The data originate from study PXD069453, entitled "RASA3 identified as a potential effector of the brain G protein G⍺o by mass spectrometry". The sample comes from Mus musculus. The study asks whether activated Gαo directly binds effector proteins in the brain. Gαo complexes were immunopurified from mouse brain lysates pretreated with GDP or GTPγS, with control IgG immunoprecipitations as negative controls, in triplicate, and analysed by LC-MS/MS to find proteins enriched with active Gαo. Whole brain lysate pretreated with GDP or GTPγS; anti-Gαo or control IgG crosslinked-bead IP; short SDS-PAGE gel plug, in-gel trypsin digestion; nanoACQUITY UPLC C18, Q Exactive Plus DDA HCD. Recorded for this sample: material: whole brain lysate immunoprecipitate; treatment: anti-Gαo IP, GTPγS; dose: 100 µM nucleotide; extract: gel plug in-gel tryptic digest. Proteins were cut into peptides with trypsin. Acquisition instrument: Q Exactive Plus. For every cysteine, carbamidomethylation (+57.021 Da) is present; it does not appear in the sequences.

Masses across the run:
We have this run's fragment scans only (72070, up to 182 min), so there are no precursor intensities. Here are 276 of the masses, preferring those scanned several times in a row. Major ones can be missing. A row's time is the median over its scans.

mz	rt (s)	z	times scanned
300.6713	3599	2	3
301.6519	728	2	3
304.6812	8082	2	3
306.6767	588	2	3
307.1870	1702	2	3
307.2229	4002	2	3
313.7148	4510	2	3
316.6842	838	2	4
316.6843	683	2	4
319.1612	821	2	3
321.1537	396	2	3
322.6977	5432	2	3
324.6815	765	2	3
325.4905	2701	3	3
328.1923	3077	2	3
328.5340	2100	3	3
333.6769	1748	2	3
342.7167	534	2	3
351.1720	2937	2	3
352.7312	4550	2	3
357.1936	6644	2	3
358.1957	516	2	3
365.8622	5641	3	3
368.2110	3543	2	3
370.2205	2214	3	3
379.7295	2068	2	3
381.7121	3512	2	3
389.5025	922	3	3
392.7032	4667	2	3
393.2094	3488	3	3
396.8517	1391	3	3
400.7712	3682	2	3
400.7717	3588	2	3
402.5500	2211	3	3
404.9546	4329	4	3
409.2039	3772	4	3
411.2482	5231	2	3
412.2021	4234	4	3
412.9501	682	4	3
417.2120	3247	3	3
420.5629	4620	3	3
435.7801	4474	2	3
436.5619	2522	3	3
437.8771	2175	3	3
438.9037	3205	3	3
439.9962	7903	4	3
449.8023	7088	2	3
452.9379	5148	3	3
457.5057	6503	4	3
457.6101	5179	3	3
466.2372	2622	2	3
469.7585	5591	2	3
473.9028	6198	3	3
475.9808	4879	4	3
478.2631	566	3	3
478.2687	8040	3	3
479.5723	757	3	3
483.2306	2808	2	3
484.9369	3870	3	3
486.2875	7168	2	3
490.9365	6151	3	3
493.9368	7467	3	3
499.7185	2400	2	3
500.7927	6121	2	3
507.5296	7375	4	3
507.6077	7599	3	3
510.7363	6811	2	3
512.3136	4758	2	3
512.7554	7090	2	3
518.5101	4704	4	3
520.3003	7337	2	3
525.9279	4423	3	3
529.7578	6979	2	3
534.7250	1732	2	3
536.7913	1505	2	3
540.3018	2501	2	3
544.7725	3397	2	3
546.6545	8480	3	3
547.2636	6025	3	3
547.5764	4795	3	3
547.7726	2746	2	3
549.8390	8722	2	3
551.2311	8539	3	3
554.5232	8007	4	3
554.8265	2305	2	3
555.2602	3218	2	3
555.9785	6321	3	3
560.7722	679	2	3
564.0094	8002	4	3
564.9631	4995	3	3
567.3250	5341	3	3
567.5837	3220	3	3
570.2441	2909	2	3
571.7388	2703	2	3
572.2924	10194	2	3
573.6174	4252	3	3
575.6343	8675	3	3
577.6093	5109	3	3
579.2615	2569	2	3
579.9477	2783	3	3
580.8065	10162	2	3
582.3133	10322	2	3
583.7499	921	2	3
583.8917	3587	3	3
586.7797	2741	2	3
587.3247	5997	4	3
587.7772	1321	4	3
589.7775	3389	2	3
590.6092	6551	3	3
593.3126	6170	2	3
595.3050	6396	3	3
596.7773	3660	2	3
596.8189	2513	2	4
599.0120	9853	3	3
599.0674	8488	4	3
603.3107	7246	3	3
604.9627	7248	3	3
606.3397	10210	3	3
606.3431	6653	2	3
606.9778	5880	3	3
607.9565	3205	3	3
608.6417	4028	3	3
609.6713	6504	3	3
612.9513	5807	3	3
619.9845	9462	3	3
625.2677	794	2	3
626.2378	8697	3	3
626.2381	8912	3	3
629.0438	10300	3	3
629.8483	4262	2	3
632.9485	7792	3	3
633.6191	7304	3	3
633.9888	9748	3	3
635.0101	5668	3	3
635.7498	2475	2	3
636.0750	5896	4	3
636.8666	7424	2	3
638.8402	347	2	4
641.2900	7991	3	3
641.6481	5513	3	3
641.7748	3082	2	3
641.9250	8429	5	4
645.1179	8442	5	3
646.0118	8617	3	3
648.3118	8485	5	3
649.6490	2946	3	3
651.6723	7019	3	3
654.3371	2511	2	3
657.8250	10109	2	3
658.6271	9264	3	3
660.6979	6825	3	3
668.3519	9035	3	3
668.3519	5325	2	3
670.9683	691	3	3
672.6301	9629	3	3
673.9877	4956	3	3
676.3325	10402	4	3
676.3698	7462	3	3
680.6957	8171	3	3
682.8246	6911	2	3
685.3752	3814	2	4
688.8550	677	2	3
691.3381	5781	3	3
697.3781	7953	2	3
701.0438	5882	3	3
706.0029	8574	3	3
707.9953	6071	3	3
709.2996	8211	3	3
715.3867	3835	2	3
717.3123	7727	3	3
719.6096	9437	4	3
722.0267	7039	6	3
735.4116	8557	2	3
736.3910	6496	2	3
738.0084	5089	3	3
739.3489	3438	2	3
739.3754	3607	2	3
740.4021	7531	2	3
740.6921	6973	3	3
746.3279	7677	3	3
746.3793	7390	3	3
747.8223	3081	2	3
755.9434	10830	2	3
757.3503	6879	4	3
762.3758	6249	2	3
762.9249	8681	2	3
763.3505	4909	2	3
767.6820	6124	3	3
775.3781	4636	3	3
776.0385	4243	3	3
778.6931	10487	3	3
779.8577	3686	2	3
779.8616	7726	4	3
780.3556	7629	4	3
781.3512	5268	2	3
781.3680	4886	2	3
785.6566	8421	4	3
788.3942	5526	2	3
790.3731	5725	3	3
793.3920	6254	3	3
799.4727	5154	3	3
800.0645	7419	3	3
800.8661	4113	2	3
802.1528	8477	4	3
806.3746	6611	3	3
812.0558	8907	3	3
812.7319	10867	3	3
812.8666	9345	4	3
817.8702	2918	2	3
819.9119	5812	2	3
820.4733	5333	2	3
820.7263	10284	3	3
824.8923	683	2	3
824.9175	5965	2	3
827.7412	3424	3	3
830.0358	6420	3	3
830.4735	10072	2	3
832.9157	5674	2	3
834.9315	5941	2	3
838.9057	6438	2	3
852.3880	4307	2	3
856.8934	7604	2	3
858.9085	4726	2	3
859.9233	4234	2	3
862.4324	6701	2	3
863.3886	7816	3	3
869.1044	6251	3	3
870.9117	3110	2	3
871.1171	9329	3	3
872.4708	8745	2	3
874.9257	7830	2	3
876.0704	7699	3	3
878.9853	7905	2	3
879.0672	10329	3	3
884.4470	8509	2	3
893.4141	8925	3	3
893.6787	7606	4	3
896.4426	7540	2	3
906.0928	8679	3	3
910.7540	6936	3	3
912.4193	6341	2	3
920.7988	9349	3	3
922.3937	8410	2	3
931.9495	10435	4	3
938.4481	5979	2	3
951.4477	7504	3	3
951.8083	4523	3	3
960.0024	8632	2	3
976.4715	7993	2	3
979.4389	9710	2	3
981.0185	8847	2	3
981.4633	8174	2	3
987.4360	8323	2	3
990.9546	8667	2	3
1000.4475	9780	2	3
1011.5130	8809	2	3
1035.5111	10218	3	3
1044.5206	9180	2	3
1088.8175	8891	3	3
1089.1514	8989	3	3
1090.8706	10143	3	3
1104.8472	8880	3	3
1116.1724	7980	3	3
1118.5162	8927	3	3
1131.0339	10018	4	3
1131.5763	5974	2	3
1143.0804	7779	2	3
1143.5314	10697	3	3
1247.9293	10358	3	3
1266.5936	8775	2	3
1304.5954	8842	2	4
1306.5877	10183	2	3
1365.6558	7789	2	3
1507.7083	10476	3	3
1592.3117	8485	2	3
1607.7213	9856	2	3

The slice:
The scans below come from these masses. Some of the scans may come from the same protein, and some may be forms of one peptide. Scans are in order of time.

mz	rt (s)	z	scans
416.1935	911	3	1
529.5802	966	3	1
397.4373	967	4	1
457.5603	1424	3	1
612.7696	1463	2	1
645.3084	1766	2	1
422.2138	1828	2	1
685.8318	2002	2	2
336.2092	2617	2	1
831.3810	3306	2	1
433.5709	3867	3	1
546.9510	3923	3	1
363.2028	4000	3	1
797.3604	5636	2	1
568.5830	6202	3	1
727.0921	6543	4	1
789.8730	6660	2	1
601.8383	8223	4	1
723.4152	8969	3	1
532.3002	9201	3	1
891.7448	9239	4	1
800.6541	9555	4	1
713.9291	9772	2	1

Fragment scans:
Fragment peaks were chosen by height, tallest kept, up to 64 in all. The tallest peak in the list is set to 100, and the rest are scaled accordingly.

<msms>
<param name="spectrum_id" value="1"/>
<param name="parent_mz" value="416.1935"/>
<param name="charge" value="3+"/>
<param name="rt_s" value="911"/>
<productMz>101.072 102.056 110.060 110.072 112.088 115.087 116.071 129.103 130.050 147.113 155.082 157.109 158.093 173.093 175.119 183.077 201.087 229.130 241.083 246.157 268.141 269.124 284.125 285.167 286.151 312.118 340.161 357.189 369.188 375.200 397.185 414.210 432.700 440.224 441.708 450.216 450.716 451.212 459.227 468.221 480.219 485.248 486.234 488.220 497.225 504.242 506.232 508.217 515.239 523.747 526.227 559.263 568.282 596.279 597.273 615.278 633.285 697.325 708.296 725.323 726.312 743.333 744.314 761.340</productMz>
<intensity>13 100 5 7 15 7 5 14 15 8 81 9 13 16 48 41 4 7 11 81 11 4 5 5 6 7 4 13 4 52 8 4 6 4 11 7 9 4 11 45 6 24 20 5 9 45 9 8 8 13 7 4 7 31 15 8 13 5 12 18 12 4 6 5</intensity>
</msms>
Proposed peptides:
* EAERQEEEAR, almost certain
From: Capping protein-inhibiting regulator of actin dynamics (Cracd, Q5PR69)
What each peak is: 102.056 a1; 246.157 y2; 375.200 y3; 175.119 y1; 468.221 b4-H2O; 504.242 y4; 183.077 b2-H2O; 596.279 b5-H2O; 485.248 internal AERQ; 486.234 b4; 725.323 b6-H2O; 173.093 a2; 112.088 immonium R-NH3; 357.189 y3-H2O; 158.093 y1-NH3; 633.285 y5; 101.072 immonium Q; 523.747 y8^2; 726.312 b6-NH3; 459.227 y7^2; 268.141 internal ER-H2O; 157.109 y1-H2O; 450.716 y7-NH3^2; 615.278 y5-H2O; 515.239 y8-NH3^2; 312.118 b3-H2O; 229.130 y2-NH3; 450.216 y7-H2O^2; 744.314 y6-NH3; 286.151 internal ER; 761.340 y6; 285.167 internal RQ; 559.263 y9^2; 201.087 b2; 743.333 b6; 414.210 internal ERQ

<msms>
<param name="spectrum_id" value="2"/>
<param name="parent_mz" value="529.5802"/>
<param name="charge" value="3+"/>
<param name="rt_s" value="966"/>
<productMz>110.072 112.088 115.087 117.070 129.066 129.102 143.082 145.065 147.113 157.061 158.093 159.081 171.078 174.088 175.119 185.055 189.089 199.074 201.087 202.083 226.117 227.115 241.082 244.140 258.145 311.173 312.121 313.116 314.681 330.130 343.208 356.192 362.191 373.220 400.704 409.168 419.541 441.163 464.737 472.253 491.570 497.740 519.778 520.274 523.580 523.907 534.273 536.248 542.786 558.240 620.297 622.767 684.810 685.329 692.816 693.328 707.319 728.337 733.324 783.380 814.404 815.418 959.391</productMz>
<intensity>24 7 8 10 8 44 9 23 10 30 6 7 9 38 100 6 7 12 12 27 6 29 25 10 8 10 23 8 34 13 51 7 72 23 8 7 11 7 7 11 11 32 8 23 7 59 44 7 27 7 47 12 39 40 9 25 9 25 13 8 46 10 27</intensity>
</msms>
Proposed peptides:
* NSEGDQRGDREPAR, almost certain
From: Capping protein-inhibiting regulator of actin dynamics (Cracd, Q5PR69)
What each peak is: 175.119 y1; 523.907 precursor-NH3^3; 343.208 y3; 620.297 y11-NH3^2; 534.273 y9-NH3^2; 684.810 y12-NH3^2; 174.088 a2; 314.681 y5^2; 202.083 b2; 959.391 b9; 542.786 y9^2; 728.337 y13-NH3^2; 693.328 y12^2; 622.767 b11^2; 472.253 y4; 491.570 y13^3; 419.541 y11^3; 400.704 y7^2; 313.116 b3-H2O; 783.380 y7-NH3; 558.240 b10^2; 523.580 precursor-H2O^3; 112.088 immonium R-NH3; 185.055 b2-NH3; 158.093 y1-NH3

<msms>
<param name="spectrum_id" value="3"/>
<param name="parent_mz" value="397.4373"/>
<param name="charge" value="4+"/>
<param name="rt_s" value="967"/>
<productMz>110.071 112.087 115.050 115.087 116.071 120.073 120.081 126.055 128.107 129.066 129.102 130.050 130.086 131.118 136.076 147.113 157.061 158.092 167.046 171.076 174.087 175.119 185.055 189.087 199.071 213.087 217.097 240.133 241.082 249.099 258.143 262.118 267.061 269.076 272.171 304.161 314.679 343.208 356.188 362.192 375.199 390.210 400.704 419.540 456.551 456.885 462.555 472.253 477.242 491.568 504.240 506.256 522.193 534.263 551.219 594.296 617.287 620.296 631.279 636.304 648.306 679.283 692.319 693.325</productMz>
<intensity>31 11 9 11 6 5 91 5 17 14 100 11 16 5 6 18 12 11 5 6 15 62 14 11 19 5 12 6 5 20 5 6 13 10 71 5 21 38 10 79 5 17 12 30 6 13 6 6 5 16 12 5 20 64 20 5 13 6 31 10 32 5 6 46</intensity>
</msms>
Same neutral mass as scan 2, in a different charge state and at about the same time. The peaks in common include that scan's y1, y3, y4, y5^2, y7^2, y11^3, y12^2 and y13^3.
Proposed peptides:
* NSEGDQRGDREPAR, almost certain
From: Capping protein-inhibiting regulator of actin dynamics (Cracd, Q5PR69)
What each peak is: 362.192 y9^3; 175.119 y1; 693.325 y12^2; 343.208 y3; 419.540 y11^3; 314.679 y5^2; 491.568 y13^3; 174.087 a2; 185.055 b2-NH3; 400.704 y7^2; 158.092 y1-NH3; 112.087 immonium R-NH3; 462.555 y12^3; 620.296 y11-NH3^2; 472.253 y4

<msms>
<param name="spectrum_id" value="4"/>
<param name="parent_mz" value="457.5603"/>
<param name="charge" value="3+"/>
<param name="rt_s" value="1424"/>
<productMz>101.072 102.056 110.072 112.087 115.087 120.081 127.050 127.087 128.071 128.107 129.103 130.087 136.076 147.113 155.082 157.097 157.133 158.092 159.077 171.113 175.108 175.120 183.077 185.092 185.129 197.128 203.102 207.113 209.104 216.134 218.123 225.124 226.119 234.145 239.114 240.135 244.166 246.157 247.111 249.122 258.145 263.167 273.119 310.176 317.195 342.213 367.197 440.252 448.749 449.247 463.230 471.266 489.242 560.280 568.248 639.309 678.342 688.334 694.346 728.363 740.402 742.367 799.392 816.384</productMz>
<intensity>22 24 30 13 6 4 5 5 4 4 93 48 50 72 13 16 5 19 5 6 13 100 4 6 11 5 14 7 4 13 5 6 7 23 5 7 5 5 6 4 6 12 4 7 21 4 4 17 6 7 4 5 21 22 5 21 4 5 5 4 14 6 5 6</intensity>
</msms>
Proposed peptides:
* TTPGPGTAQAGDAAR, almost certain
From: Synaptogyrin-3 (Syngr3, Q8R191)
What each peak is: 175.120 y1; 560.280 y6; 101.072 immonium Q; 489.242 y5; 317.195 y3; 158.092 y1-NH3; 203.102 b2; 175.108 a2; 112.087 immonium R-NH3; 185.092 b2-H2O; 688.334 y7; 246.157 y2

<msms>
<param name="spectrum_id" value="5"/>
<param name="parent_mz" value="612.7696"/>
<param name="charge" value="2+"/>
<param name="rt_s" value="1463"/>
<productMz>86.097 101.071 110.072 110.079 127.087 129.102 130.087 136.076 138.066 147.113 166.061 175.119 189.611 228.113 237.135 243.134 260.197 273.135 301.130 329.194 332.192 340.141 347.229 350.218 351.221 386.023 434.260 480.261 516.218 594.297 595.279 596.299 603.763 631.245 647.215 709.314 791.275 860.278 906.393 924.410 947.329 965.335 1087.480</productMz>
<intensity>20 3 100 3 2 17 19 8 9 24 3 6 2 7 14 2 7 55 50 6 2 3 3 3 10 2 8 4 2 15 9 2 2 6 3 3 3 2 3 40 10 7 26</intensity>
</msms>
Proposed peptides:
* HYSQDCSSIK, almost certain
From: Rho GTPase-activating protein 23 (Arhgap23, Q69ZH9)
What each peak is: 110.072 immonium H; 273.135 a2; 301.130 b2; 924.410 y8; 1087.480 y9; 147.113 y1; 86.097 immonium L/I; 130.087 y1-NH3; 129.102 y1-H2O; 594.297 y5; 947.329 b8-H2O; 136.076 immonium Y; 434.260 y4; 965.335 b8; 260.197 y2; 631.245 b5; 709.314 y6; 906.393 y8-H2O; 347.229 y3; 101.071 immonium Q; 791.275 b6; 603.763 precursor-H2O^2; 516.218 b4

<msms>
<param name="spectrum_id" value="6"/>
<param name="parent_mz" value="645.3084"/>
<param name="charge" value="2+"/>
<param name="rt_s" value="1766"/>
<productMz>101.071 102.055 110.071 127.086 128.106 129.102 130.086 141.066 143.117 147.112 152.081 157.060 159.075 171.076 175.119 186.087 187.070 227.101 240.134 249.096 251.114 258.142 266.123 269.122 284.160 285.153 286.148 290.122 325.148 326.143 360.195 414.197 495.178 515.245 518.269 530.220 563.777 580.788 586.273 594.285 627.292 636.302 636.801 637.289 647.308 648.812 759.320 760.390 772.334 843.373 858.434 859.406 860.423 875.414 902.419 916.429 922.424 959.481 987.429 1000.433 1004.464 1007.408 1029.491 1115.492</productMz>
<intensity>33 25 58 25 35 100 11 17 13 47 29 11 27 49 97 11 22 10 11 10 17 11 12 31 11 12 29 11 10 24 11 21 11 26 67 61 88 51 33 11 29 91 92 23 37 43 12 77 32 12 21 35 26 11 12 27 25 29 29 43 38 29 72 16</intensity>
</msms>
Proposed peptides:
* EREDLESAGQR, almost certain
From: Capping protein-inhibiting regulator of actin dynamics (Cracd, Q5PR69)
What each peak is: 175.119 y1; 636.801 precursor-NH3^2; 636.302 precursor-H2O^2; 760.390 y7; 518.269 y5; 530.220 b4; 580.788 y10^2; 1004.464 y9; 647.308 y6; 101.071 immonium Q; 772.334 b6; 269.122 b2-NH3; 286.148 b2; 987.429 b9; 102.055 a1; 1115.492 b10; 875.414 y8; 360.195 y3

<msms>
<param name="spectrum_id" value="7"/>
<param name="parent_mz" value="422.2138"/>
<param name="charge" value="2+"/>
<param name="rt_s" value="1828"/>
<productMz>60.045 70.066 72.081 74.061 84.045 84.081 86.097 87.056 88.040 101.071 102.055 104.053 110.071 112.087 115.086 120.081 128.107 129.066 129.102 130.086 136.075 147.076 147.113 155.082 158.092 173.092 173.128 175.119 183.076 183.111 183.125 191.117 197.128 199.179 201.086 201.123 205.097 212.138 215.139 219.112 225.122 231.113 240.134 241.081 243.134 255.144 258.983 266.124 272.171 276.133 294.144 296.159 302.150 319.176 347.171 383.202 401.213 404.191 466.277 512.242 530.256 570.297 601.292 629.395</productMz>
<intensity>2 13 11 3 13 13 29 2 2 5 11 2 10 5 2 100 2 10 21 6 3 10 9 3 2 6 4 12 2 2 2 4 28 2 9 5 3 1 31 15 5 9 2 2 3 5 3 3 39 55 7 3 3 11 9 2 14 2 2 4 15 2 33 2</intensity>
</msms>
Proposed peptides:
* EIAEEPR, almost certain
From: Capping protein-inhibiting regulator of actin dynamics (Cracd, Q5PR69)
What each peak is: 272.171 y2; 601.292 y5; 215.139 a2; 86.097 immonium L/I; 530.256 y4; 401.213 y3; 70.066 immonium P; 84.045 immonium E-H2O; 175.119 y1; 102.055 a1; 112.087 immonium R-NH3; 255.144 y2-NH3; 225.122 b2-H2O; 512.242 y4-H2O; 296.159 b3-H2O; 243.134 b2; 383.202 y3-H2O; 158.092 y1-NH3

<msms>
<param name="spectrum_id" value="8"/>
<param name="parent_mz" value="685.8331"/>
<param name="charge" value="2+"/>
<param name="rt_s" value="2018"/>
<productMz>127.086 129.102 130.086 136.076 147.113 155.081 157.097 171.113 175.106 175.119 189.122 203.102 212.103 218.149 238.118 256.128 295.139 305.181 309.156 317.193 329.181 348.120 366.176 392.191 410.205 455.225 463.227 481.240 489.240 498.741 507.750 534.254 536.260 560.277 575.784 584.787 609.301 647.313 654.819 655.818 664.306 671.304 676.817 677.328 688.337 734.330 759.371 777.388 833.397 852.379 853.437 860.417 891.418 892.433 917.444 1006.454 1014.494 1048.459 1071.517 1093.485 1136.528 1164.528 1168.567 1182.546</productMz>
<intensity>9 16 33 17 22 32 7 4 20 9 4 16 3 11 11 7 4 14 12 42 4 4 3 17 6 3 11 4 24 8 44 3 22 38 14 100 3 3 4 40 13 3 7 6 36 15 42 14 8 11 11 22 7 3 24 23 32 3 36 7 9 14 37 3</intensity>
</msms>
The same neutral mass as scan 4, at another charge, but 10 min later. Shared peaks include scan 4's b2, y1, y3, y5, y6 and y7.
Proposed peptides:
* TTPGPGTAQAGDAAR, highly likely
From: Synaptogyrin-3 (Syngr3, Q8R191)
What each peak is: 584.787 y13^2; 507.750 y11^2; 317.193 y3; 759.371 y8; 560.277 y6; 1168.567 y13; 1071.517 y12; 688.337 y7; 155.081 internal PG; 1014.494 y11; 917.444 y10; 489.240 y5; 860.417 y9; 536.260 y12^2; 175.106 a2; 203.102 b2; 575.784 y13-H2O^2; 309.156 internal PGPG; 238.118 internal TPG-H2O; 127.086 internal PG-CO; 175.119 y1; 498.741 y11-H2O^2; 256.128 internal TPG; 677.328 precursor-NH3^2; 410.205 internal PGPGT; 481.240 internal PGPGTA; 212.103 internal GPG; 455.225 internal PGTAQ; 671.304 y7-NH3

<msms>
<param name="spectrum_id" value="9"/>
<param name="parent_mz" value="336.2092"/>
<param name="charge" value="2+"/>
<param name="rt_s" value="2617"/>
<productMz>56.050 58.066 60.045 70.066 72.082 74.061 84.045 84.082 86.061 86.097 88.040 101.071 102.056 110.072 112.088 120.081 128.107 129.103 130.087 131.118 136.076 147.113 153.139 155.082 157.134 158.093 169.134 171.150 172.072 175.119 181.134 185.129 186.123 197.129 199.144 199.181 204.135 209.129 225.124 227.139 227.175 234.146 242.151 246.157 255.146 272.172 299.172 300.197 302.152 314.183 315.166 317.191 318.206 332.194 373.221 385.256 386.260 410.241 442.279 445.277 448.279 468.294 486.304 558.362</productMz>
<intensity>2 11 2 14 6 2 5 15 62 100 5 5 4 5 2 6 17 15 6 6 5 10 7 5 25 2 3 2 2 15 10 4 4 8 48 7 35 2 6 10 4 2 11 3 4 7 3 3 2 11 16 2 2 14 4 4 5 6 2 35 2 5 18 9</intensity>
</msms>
Proposed peptides: unknown

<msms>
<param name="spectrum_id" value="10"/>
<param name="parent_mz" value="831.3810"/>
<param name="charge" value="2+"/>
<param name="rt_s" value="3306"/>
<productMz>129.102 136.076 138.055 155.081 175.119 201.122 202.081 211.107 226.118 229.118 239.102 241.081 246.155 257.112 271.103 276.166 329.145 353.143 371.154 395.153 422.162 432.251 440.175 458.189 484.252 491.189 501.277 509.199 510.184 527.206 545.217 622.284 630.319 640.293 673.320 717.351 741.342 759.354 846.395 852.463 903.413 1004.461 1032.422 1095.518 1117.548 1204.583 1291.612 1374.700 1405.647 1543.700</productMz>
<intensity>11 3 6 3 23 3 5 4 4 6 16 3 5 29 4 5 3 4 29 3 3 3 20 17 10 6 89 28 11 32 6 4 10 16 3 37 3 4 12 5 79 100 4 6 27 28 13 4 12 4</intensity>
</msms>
Proposed peptides:
* [Acetyl]-VDNSSLTGESEPQTR, highly likely
From: Sodium/potassium-transporting ATPase subunit alpha-3 (Atp1a3, Q6PIC6) (or a close relative)
What each peak is: 1004.461 y9; 501.277 y4; 903.413 y8; 717.351 y6; 527.206 b5-H2O; 371.154 b3; 257.112 b2; 1204.583 y11; 1117.548 y10; 175.119 y1; 440.175 b4-H2O; 458.189 b4; 239.102 b2-H2O; 640.293 b6-H2O; 1291.612 y12; 1405.647 y13; 846.395 y7; 484.252 y4-NH3; 630.319 y5; 229.118 a2; 545.217 b5; 202.081 internal NS; 276.166 y2; 353.143 b3-H2O; 759.354 b7; 226.118 internal PQ; 741.342 b7-H2O; 201.122 internal SL

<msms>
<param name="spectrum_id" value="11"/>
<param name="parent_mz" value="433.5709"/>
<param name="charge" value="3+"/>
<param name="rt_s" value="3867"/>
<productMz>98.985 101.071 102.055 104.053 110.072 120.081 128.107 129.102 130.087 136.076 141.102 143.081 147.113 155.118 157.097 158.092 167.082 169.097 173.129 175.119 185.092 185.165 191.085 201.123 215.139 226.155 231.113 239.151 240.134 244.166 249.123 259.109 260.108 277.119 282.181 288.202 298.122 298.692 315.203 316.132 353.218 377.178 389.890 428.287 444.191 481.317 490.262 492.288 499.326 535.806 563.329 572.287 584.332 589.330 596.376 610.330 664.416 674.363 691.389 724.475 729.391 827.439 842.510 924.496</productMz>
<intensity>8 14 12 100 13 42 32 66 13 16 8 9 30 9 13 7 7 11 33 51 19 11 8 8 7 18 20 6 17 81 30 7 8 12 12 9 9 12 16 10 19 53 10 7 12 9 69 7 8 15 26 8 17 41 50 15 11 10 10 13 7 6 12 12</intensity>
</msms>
Proposed peptides:
* MPSMQKPALAPK, almost certain
From: Capping protein-inhibiting regulator of actin dynamics (Cracd, Q5PR69)
What each peak is: 104.053 immonium M; 244.166 y2; 129.102 y1-H2O; 596.376 y6; 147.113 y1; 353.218 internal PALA; 226.155 y2-H2O; 584.332 y11^2; 315.203 y3; 535.806 y10^2; 101.071 immonium Q; 130.087 y1-NH3; 724.475 y7; 444.191 internal PSMQ; 298.692 y6^2; 282.181 internal PAL; 389.890 y11^3; 316.132 b3; 298.122 b3-H2O; 572.287 internal PSMQK; 499.326 y5; 428.287 y4; 492.288 y9^2

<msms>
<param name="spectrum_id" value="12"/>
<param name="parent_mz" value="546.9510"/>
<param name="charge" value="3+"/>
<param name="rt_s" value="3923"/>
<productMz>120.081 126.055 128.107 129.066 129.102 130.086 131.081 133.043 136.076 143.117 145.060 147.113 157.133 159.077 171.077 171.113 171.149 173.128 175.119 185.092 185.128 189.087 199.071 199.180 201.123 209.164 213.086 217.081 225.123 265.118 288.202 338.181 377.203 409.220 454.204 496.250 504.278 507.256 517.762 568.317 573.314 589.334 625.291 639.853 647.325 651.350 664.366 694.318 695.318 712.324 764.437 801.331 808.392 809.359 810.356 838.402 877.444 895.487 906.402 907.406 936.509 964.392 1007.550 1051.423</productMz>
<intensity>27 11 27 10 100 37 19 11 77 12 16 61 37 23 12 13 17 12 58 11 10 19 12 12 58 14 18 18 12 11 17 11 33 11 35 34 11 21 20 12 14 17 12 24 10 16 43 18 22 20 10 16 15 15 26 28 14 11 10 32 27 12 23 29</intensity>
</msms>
Proposed peptides:
* GSSETGLAGSKPFSSVK, highly likely
From: Pleckstrin homology domain containing, family A member 5 (Plekha5, E9Q6H8)
What each peak is: 129.102 y1-H2O; 147.113 y1; 664.366 y6; 130.086 y1-NH3; 120.081 immonium F; 936.509 y9; 639.853 y13^2; 1007.550 y10; 589.334 y12^2; 145.060 b2; 504.278 y10^2
Probable co-eluting peptide: KRHEMPPHIYAISESAYR (4+, m/z 547.03): 175.119 y1; 338.181 y2; 409.220 y3; 496.250 y4; 625.291 y5; 712.324 y6

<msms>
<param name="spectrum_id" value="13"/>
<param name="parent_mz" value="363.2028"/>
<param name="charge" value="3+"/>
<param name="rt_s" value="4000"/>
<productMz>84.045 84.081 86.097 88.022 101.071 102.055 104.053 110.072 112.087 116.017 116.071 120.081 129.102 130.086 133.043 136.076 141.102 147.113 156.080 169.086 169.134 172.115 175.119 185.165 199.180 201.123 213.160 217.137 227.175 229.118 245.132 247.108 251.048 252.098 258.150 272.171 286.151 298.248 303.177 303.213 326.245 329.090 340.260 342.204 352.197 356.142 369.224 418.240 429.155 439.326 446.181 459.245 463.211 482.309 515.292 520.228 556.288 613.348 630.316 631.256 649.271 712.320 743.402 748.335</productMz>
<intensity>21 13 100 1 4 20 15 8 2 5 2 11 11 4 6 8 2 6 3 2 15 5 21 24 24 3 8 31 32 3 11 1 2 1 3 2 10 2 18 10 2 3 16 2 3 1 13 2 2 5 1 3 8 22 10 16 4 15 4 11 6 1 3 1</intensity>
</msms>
Proposed peptides:
* LIIVEGCQR, almost certain
From: Sodium/potassium-transporting ATPase subunit alpha-3 (Atp1a3, Q6PIC6) (or a close relative)
What each peak is: 86.097 immonium L/I; 227.175 b2; 185.165 internal IV-CO; 199.180 a2; 175.119 y1; 84.045 immonium E-H2O; 102.055 immonium E; 303.177 y2; 340.260 b3; 520.228 y4; 631.256 y5-H2O; 286.151 y2-NH3; 463.211 y3; 213.160 internal IV; 133.043 immonium C(cam); 649.271 y5; 439.326 b4; 101.071 immonium Q; 201.123 internal VE-CO; 229.118 internal VE; 112.087 immonium R-NH3; 342.204 internal IVE; 326.245 internal IIV; 446.181 y3-NH3; 748.335 y6

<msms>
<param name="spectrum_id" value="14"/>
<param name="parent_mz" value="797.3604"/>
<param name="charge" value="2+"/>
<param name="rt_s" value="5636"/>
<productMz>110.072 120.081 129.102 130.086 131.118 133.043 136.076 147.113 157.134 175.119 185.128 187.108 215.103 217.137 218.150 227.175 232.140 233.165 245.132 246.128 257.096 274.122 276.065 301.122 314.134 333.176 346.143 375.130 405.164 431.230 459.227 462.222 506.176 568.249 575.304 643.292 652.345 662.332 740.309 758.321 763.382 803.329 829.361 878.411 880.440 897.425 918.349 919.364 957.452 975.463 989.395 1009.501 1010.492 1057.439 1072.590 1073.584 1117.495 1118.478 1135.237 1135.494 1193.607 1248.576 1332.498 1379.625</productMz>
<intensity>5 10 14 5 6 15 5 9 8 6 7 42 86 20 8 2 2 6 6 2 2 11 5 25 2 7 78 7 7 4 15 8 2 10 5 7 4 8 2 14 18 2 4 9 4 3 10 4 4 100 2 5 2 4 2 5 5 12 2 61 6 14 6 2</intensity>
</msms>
Proposed peptides:
* DVMICPDTSLEDAK, almost certain
From: Parkinson disease protein 7 homolog (Park7, Q99LX0)
What each peak is: 975.463 y9; 215.103 b2; 346.143 b3; 1135.494 y10; 187.108 a2; 217.137 internal MI-CO; 763.382 y7; 133.043 immonium C(cam); 459.227 b4; 1248.576 y11; 129.102 y1-H2O; 274.122 internal IC; 568.249 y10^2; 878.411 y8; 147.113 y1; 662.332 y6; 462.222 y4; 218.150 y2; 333.176 y3; 405.164 internal MIC; 643.292 internal PDTSLE; 245.132 internal MI; 575.304 y5; 130.086 y1-NH3; 431.230 a4; 957.452 y9-H2O; 246.128 internal IC-CO; 314.134 internal PDT; 1379.625 y12

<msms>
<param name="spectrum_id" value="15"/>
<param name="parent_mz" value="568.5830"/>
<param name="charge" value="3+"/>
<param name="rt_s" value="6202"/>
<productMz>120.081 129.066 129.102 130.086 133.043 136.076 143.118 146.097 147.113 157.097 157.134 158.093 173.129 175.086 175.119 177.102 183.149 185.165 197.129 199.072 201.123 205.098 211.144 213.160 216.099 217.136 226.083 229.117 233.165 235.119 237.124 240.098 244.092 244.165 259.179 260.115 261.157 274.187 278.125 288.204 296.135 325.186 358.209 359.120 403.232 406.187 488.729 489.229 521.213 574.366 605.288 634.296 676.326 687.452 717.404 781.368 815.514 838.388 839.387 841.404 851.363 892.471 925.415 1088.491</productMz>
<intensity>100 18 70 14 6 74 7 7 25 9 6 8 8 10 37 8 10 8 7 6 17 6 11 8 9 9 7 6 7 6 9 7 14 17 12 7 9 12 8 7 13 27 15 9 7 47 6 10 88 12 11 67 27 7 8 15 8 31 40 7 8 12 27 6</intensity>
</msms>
Proposed peptides:
* GVNEDTYSGFLDCAR, almost certain
From: Mitochondrial glutamate carrier 1 (Slc25a22, Q9D6M3)
What each peak is: 120.081 immonium F; 521.213 y4; 136.076 immonium Y; 129.102 a2; 634.296 y5; 406.187 y3; 175.119 y1; 838.388 y7; 925.415 y8; 201.123 internal LD-CO; 781.368 y6; 244.092 internal NE; 216.099 internal NE-CO; 157.097 b2; 359.120 internal NED; 158.093 y1-NH3; 177.102 internal GF-CO; 226.083 internal NE-H2O; 1088.491 y9; 205.098 internal GF; 229.117 internal LD; 133.043 immonium C(cam)

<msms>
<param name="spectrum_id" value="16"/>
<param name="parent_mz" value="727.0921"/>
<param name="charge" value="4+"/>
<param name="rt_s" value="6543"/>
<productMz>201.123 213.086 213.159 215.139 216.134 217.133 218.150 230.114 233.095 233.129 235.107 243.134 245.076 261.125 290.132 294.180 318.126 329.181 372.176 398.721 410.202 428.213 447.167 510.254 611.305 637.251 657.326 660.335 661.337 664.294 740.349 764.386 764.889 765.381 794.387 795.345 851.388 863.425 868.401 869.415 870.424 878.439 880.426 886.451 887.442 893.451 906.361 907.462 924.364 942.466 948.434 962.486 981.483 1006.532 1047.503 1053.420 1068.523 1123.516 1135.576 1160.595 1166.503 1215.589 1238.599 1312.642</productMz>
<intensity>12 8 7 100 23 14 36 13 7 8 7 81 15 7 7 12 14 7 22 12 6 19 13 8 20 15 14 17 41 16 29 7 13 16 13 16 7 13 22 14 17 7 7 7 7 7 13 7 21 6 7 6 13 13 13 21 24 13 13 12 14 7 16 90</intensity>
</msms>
Proposed peptides:
* LEEMGFKDTDPDSKPFSLQETYEAK, almost certain
From: Septin-11 (Septin11, Q8C1B7) (or a close relative)
What each peak is: 215.139 a2; 1312.642 y11; 243.134 b2; 218.150 y2; 740.349 y6; 1068.523 y9; 216.134 internal SK; 372.176 b3; 868.401 y7; 611.305 y5; 428.213 internal PDSK; 870.424 y15^2; 1166.503 b10; 764.889 y13^2 isotope; 981.483 y8; 201.123 y2-NH3; 510.254 y4; 213.086 internal DP; 851.388 y7-NH3; 764.386 y13^2; 329.181 y3-H2O; 1215.589 y10; 235.107 internal FS

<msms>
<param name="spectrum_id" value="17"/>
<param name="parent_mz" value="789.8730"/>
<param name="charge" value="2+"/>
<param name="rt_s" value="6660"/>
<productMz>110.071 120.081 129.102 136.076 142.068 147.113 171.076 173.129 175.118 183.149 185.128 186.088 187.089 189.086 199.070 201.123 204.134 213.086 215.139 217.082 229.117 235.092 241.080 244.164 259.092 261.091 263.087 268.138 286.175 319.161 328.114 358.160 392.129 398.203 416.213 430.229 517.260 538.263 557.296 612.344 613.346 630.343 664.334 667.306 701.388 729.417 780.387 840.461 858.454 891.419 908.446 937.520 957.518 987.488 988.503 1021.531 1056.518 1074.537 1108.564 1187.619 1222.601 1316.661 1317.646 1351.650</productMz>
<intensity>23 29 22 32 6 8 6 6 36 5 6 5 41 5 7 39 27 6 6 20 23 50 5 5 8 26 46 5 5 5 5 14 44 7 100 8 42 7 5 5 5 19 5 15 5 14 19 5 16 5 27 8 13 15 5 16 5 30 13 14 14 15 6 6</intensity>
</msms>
Proposed peptides:
* MMELSEEVLTPDGK, almost certain
From: Guanylate cyclase soluble subunit alpha-2 (Gucy1a2, F8VQK3)
What each peak is: 416.213 y4; 235.092 a2; 263.087 b2; 392.129 b3; 517.260 y5; 201.123 internal LS; 1074.537 y10; 204.134 y2; 261.091 internal ME; 229.117 internal EV; 129.102 y1-H2O; 217.082 internal SE; 630.343 y6; 858.454 y8; 1316.661 y12; 987.488 y9; 729.417 y7; 358.160 internal EEV; 1187.619 y11; 147.113 y1; 259.092 internal EE; 398.203 y4-H2O; 199.070 internal SE-H2O; 173.129 internal LS-CO; 213.086 internal PD; 215.139 internal LT; 189.086 internal SE-CO; 612.344 y6-H2O; 1056.518 y10-H2O; 319.161 y3; 241.080 internal EE-H2O

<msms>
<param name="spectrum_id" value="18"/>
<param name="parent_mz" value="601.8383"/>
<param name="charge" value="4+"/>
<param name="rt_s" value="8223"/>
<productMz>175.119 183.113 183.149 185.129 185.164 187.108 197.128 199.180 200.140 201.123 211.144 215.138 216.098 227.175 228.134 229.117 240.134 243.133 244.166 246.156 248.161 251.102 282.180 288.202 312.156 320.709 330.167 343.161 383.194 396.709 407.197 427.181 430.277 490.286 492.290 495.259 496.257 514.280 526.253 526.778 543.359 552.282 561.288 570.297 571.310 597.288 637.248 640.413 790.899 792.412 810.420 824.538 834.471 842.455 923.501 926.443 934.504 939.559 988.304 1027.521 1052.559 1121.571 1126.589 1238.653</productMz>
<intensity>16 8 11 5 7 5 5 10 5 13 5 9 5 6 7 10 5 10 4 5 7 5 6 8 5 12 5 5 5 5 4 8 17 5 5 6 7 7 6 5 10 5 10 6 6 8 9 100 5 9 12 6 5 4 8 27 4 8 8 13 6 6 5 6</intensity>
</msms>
Proposed peptides:
* RHLSSAGTIESVNLDAIPLAIAR, almost certain
From: Capping protein-inhibiting regulator of actin dynamics (Cracd, Q5PR69)
What each peak is: 640.413 y6; 430.277 y4; 175.119 y1; 201.123 internal LS; 320.709 y6^2; 810.420 b8; 183.149 internal IP-CO; 229.117 internal LD; 243.133 internal IE; 543.359 y5; 561.288 b11-H2O^2; 215.138 internal TI; 792.412 b8-H2O; 183.113 internal LS-H2O; 939.559 y9; 923.501 b9; 228.134 internal NL; 824.538 y8; 282.180 internal AIP; 570.297 b11^2; 1052.559 b10; 1121.571 b11-H2O; 1238.653 b12; 216.098 internal SAG; 330.167 internal IES; 246.156 y2; 526.778 b10^2; 197.128 internal TI-H2O; 187.108 internal SV; 396.709 b8-H2O^2; 312.156 internal IES-H2O; 211.144 internal IP; 343.161 internal NLD; 185.129 internal AI; 790.899 b15^2; 200.140 internal NL-CO

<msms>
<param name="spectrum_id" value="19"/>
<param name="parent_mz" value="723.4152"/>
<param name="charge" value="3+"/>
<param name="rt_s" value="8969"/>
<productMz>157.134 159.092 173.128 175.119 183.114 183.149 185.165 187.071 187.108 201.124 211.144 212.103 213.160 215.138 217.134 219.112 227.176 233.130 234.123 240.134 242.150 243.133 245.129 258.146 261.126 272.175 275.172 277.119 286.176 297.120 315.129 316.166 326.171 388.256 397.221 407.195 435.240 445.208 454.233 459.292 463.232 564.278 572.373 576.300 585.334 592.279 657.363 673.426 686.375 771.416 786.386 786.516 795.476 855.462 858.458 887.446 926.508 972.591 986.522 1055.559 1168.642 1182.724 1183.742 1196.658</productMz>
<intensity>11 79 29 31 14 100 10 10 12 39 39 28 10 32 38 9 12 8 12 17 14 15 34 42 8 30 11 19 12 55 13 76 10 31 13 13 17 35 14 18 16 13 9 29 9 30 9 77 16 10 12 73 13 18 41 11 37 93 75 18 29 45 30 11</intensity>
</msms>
Proposed peptides:
* VTEKVETAQPLWITLALQK, almost certain
From: Capping protein-inhibiting regulator of actin dynamics (Cracd, Q5PR69)
What each peak is: 183.149 internal PL-CO; 972.591 y8; 159.092 immonium W; 673.426 y6; 986.522 b9; 786.516 y7; 1182.724 y10; 258.146 y2-NH3; 858.458 b8; 201.124 b2; 211.144 internal PL; 215.138 internal IT; 388.256 y3; 173.128 a2; 459.292 y4; 686.375 b6; 242.150 internal LQ; 183.114 b2-H2O; 286.176 internal TLA; 275.172 y2; 1196.658 b11; 572.373 y5

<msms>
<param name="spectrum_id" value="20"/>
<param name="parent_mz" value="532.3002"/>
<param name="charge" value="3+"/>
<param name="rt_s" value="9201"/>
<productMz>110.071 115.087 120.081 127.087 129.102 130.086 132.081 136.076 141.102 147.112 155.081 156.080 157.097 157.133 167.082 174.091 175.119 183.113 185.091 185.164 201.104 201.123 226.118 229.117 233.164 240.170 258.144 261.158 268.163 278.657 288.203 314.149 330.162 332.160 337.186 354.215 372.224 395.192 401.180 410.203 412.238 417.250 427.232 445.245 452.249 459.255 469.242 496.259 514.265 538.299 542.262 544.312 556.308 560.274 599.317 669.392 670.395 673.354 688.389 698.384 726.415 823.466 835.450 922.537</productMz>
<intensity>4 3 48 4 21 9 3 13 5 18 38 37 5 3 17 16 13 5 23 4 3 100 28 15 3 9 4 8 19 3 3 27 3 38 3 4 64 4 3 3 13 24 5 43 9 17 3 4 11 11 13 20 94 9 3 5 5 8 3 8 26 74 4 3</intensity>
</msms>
Proposed peptides:
* DLPSFLVPGLPSPQK, almost certain
From: Capping protein-inhibiting regulator of actin dynamics (Cracd, Q5PR69)
What each peak is: 201.123 a2; 556.308 y5; 823.466 y8; 372.224 y3; 120.081 immonium F; 445.245 internal LPSF; 155.081 internal PG; 332.160 internal PSF; 226.118 internal PQ; 314.149 internal PSF-H2O; 726.415 y7; 185.091 internal PS; 129.102 y1-H2O; 544.312 internal PSFLV; 268.163 internal PGL; 147.112 y1; 459.255 y4; 167.082 internal PS-H2O; 229.117 b2; 412.238 y8^2; 542.262 b5-H2O; 538.299 y5-H2O; 560.274 b5; 130.086 y1-NH3; 452.249 internal PGLPS; 261.158 internal FL; 673.354 b6; 157.097 internal PS-CO; 669.392 y6; 127.087 internal PG-CO; 354.215 y3-H2O; 258.144 y2-NH3; 395.192 b4-H2O; 410.203 internal PSPQ; 233.164 internal FL-CO; 922.537 y9; 278.657 y5^2

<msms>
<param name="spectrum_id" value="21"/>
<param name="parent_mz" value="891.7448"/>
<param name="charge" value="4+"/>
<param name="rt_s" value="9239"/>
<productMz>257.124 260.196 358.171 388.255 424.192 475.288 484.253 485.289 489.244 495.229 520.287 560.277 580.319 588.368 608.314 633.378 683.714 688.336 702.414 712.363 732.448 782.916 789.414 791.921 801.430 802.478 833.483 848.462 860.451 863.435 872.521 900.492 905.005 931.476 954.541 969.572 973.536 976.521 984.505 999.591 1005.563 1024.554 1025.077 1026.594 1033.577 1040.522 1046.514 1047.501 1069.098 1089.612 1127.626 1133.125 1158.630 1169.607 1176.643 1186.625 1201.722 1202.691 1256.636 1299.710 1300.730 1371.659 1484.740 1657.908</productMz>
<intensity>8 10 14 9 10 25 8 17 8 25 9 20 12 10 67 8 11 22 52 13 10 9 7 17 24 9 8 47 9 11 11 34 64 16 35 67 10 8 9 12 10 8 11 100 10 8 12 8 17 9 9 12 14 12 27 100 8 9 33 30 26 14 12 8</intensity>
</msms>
Proposed peptides:
* GAASHALPSALSIPHTAILVTGAQLCGPAVNLSQIK, highly likely
From: Capping protein-inhibiting regulator of actin dynamics (Cracd, Q5PR69)
What each peak is: 1026.594 y10; 1186.625 y11; 969.572 y9; 608.314 b7; 905.005 b19^2; 702.414 y6; 848.462 b18^2; 954.541 b20^2; 1299.710 y12; 1176.643 b13; 495.229 b6; 475.288 y4; 1069.098 b23^2; 791.921 b17^2; 485.289 y9^2; 1158.630 b13-H2O; 358.171 internal TGAQ; 580.319 a7; 1133.125 b24^2; 1169.607 y11-NH3; 863.435 b10; 872.521 y8; 260.196 y2; 1033.577 b22^2; 424.192 b5; 588.368 y5; 520.287 internal PHTAI; 782.916 b17-H2O^2; 388.255 y3; 976.521 b11; 257.124 internal GAQ

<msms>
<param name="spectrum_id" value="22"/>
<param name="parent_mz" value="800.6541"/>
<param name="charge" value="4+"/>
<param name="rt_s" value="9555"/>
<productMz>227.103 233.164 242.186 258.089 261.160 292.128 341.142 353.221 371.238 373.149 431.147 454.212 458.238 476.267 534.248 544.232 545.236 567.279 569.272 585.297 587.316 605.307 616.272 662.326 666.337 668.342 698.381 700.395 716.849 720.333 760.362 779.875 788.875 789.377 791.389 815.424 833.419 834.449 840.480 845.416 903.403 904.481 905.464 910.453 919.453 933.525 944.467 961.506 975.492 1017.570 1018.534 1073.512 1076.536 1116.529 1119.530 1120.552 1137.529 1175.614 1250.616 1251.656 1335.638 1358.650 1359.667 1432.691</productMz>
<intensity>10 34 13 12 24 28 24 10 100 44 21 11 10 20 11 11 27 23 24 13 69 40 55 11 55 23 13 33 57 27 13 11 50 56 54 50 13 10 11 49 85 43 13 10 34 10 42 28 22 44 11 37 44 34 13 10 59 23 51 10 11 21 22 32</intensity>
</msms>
Proposed peptides:
* GQMIHVPESSAILFLGSPCVDKLDELMGR, almost certain
From: Guanylate cyclase soluble subunit alpha-2 (Gucy1a2, F8VQK3)
What each peak is: 1137.529 b11; 716.849 y12^2; 789.377 y14^2 isotope; 666.337 b6; 1250.616 b12; 788.875 y14^2; 845.416 y15^2; 1076.536 y9; 605.307 y5; 1432.691 y12; 961.506 y8; 720.333 y6; 569.272 b11^2; 1175.614 y10; 975.492 y17^2; 476.267 y4; 1119.530 b11-H2O; 760.362 y13^2; 833.419 y7; 1335.638 y11; 779.875 y14-H2O^2

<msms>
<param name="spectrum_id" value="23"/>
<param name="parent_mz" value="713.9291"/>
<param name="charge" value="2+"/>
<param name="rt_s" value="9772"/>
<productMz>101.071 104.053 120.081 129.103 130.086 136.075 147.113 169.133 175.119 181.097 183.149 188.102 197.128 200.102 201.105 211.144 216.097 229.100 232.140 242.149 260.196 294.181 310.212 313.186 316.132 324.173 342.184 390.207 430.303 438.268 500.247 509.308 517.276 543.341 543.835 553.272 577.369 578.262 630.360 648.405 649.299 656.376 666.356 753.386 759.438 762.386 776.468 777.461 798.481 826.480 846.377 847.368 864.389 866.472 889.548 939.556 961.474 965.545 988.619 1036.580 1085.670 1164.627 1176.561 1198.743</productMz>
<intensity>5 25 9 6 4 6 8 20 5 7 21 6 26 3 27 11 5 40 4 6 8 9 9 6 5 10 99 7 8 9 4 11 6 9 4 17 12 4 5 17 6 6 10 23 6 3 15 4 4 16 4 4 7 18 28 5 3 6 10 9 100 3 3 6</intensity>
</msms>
Proposed peptides:
* MPIPVIQAFGILK, almost certain
From: Fumarate hydratase, mitochondrial (Fh, P97807)
What each peak is: 1085.670 y10; 342.184 b3; 229.100 b2; 889.548 y8; 201.105 a2; 197.128 internal PV; 104.053 immonium M; 183.149 internal PI-CO; 169.133 internal PV-CO; 648.405 y6; 776.468 y7; 577.369 y5; 211.144 internal PI; 509.308 internal PVIQA; 324.173 b3-H2O; 988.619 y9; 310.212 internal IPV; 120.081 immonium F; 438.268 internal PVIQ; 543.341 y10^2; 430.303 y4; 147.113 y1; 260.196 y2; 1198.743 y11; 759.438 y7-NH3; 313.186 internal IQA; 242.149 internal IQ; 656.376 internal PVIQAF; 129.103 y1-H2O; 101.071 immonium Q; 130.086 y1-NH3; 200.102 internal QA

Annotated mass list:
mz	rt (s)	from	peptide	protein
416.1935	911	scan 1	EAERQEEEAR	Cracd
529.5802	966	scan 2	NSEGDQRGDREPAR	Cracd
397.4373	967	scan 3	NSEGDQRGDREPAR	Cracd
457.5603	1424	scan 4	TTPGPGTAQAGDAAR	Syngr3
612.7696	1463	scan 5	HYSQDCSSIK	Arhgap23
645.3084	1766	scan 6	EREDLESAGQR	Cracd
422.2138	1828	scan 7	EIAEEPR	Cracd
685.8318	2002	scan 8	TTPGPGTAQAGDAAR	Syngr3
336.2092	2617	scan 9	not assigned	-
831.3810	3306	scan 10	[Acetyl]-VDNSSLTGESEPQTR	Atp1a3 (or a close relative)
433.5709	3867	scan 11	MPSMQKPALAPK	Cracd
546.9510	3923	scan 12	GSSETGLAGSKPFSSVK	Plekha5
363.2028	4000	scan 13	LIIVEGCQR	Atp1a3 (or a close relative)
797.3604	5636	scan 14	DVMICPDTSLEDAK	Park7
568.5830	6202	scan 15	GVNEDTYSGFLDCAR	Slc25a22
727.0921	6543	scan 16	LEEMGFKDTDPDSKPFSLQETYEAK	Septin11 (or a close relative)
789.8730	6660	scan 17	MMELSEEVLTPDGK	Gucy1a2
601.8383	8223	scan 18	RHLSSAGTIESVNLDAIPLAIAR	Cracd
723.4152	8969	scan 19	VTEKVETAQPLWITLALQK	Cracd
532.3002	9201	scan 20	DLPSFLVPGLPSPQK	Cracd
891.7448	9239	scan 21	GAASHALPSALSIPHTAILVTGAQLCGPAVNLSQIK	Cracd
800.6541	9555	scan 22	GQMIHVPESSAILFLGSPCVDKLDELMGR	Gucy1a2
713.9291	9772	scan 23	MPIPVIQAFGILK	Fh

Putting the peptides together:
- Scans 1, 2, 3, 6, 7, 11, 18, 19, 20 and 21: 9 peptides of Capping protein-inhibiting regulator of actin dynamics (Cracd, Q5PR69). These scans cover residues 129-151, 365-374, 523-540, 658-693, 750-763, 856-870, 1017-1028 and 1136-1154 of its 1291 residues.
- Scans 10 and 13: 2 peptides of Sodium/potassium-transporting ATPase subunit alpha-3 (Atp1a3, Q6PIC6). These scans cover residues 203-217 and 689-697 of its 1013 residues. Each could also come from a close relative.
- Scans 17 and 22: 2 peptides of Guanylate cyclase soluble subunit alpha-2 (Gucy1a2, F8VQK3). These scans cover residues 406-434 and 594-607 of its 730 residues.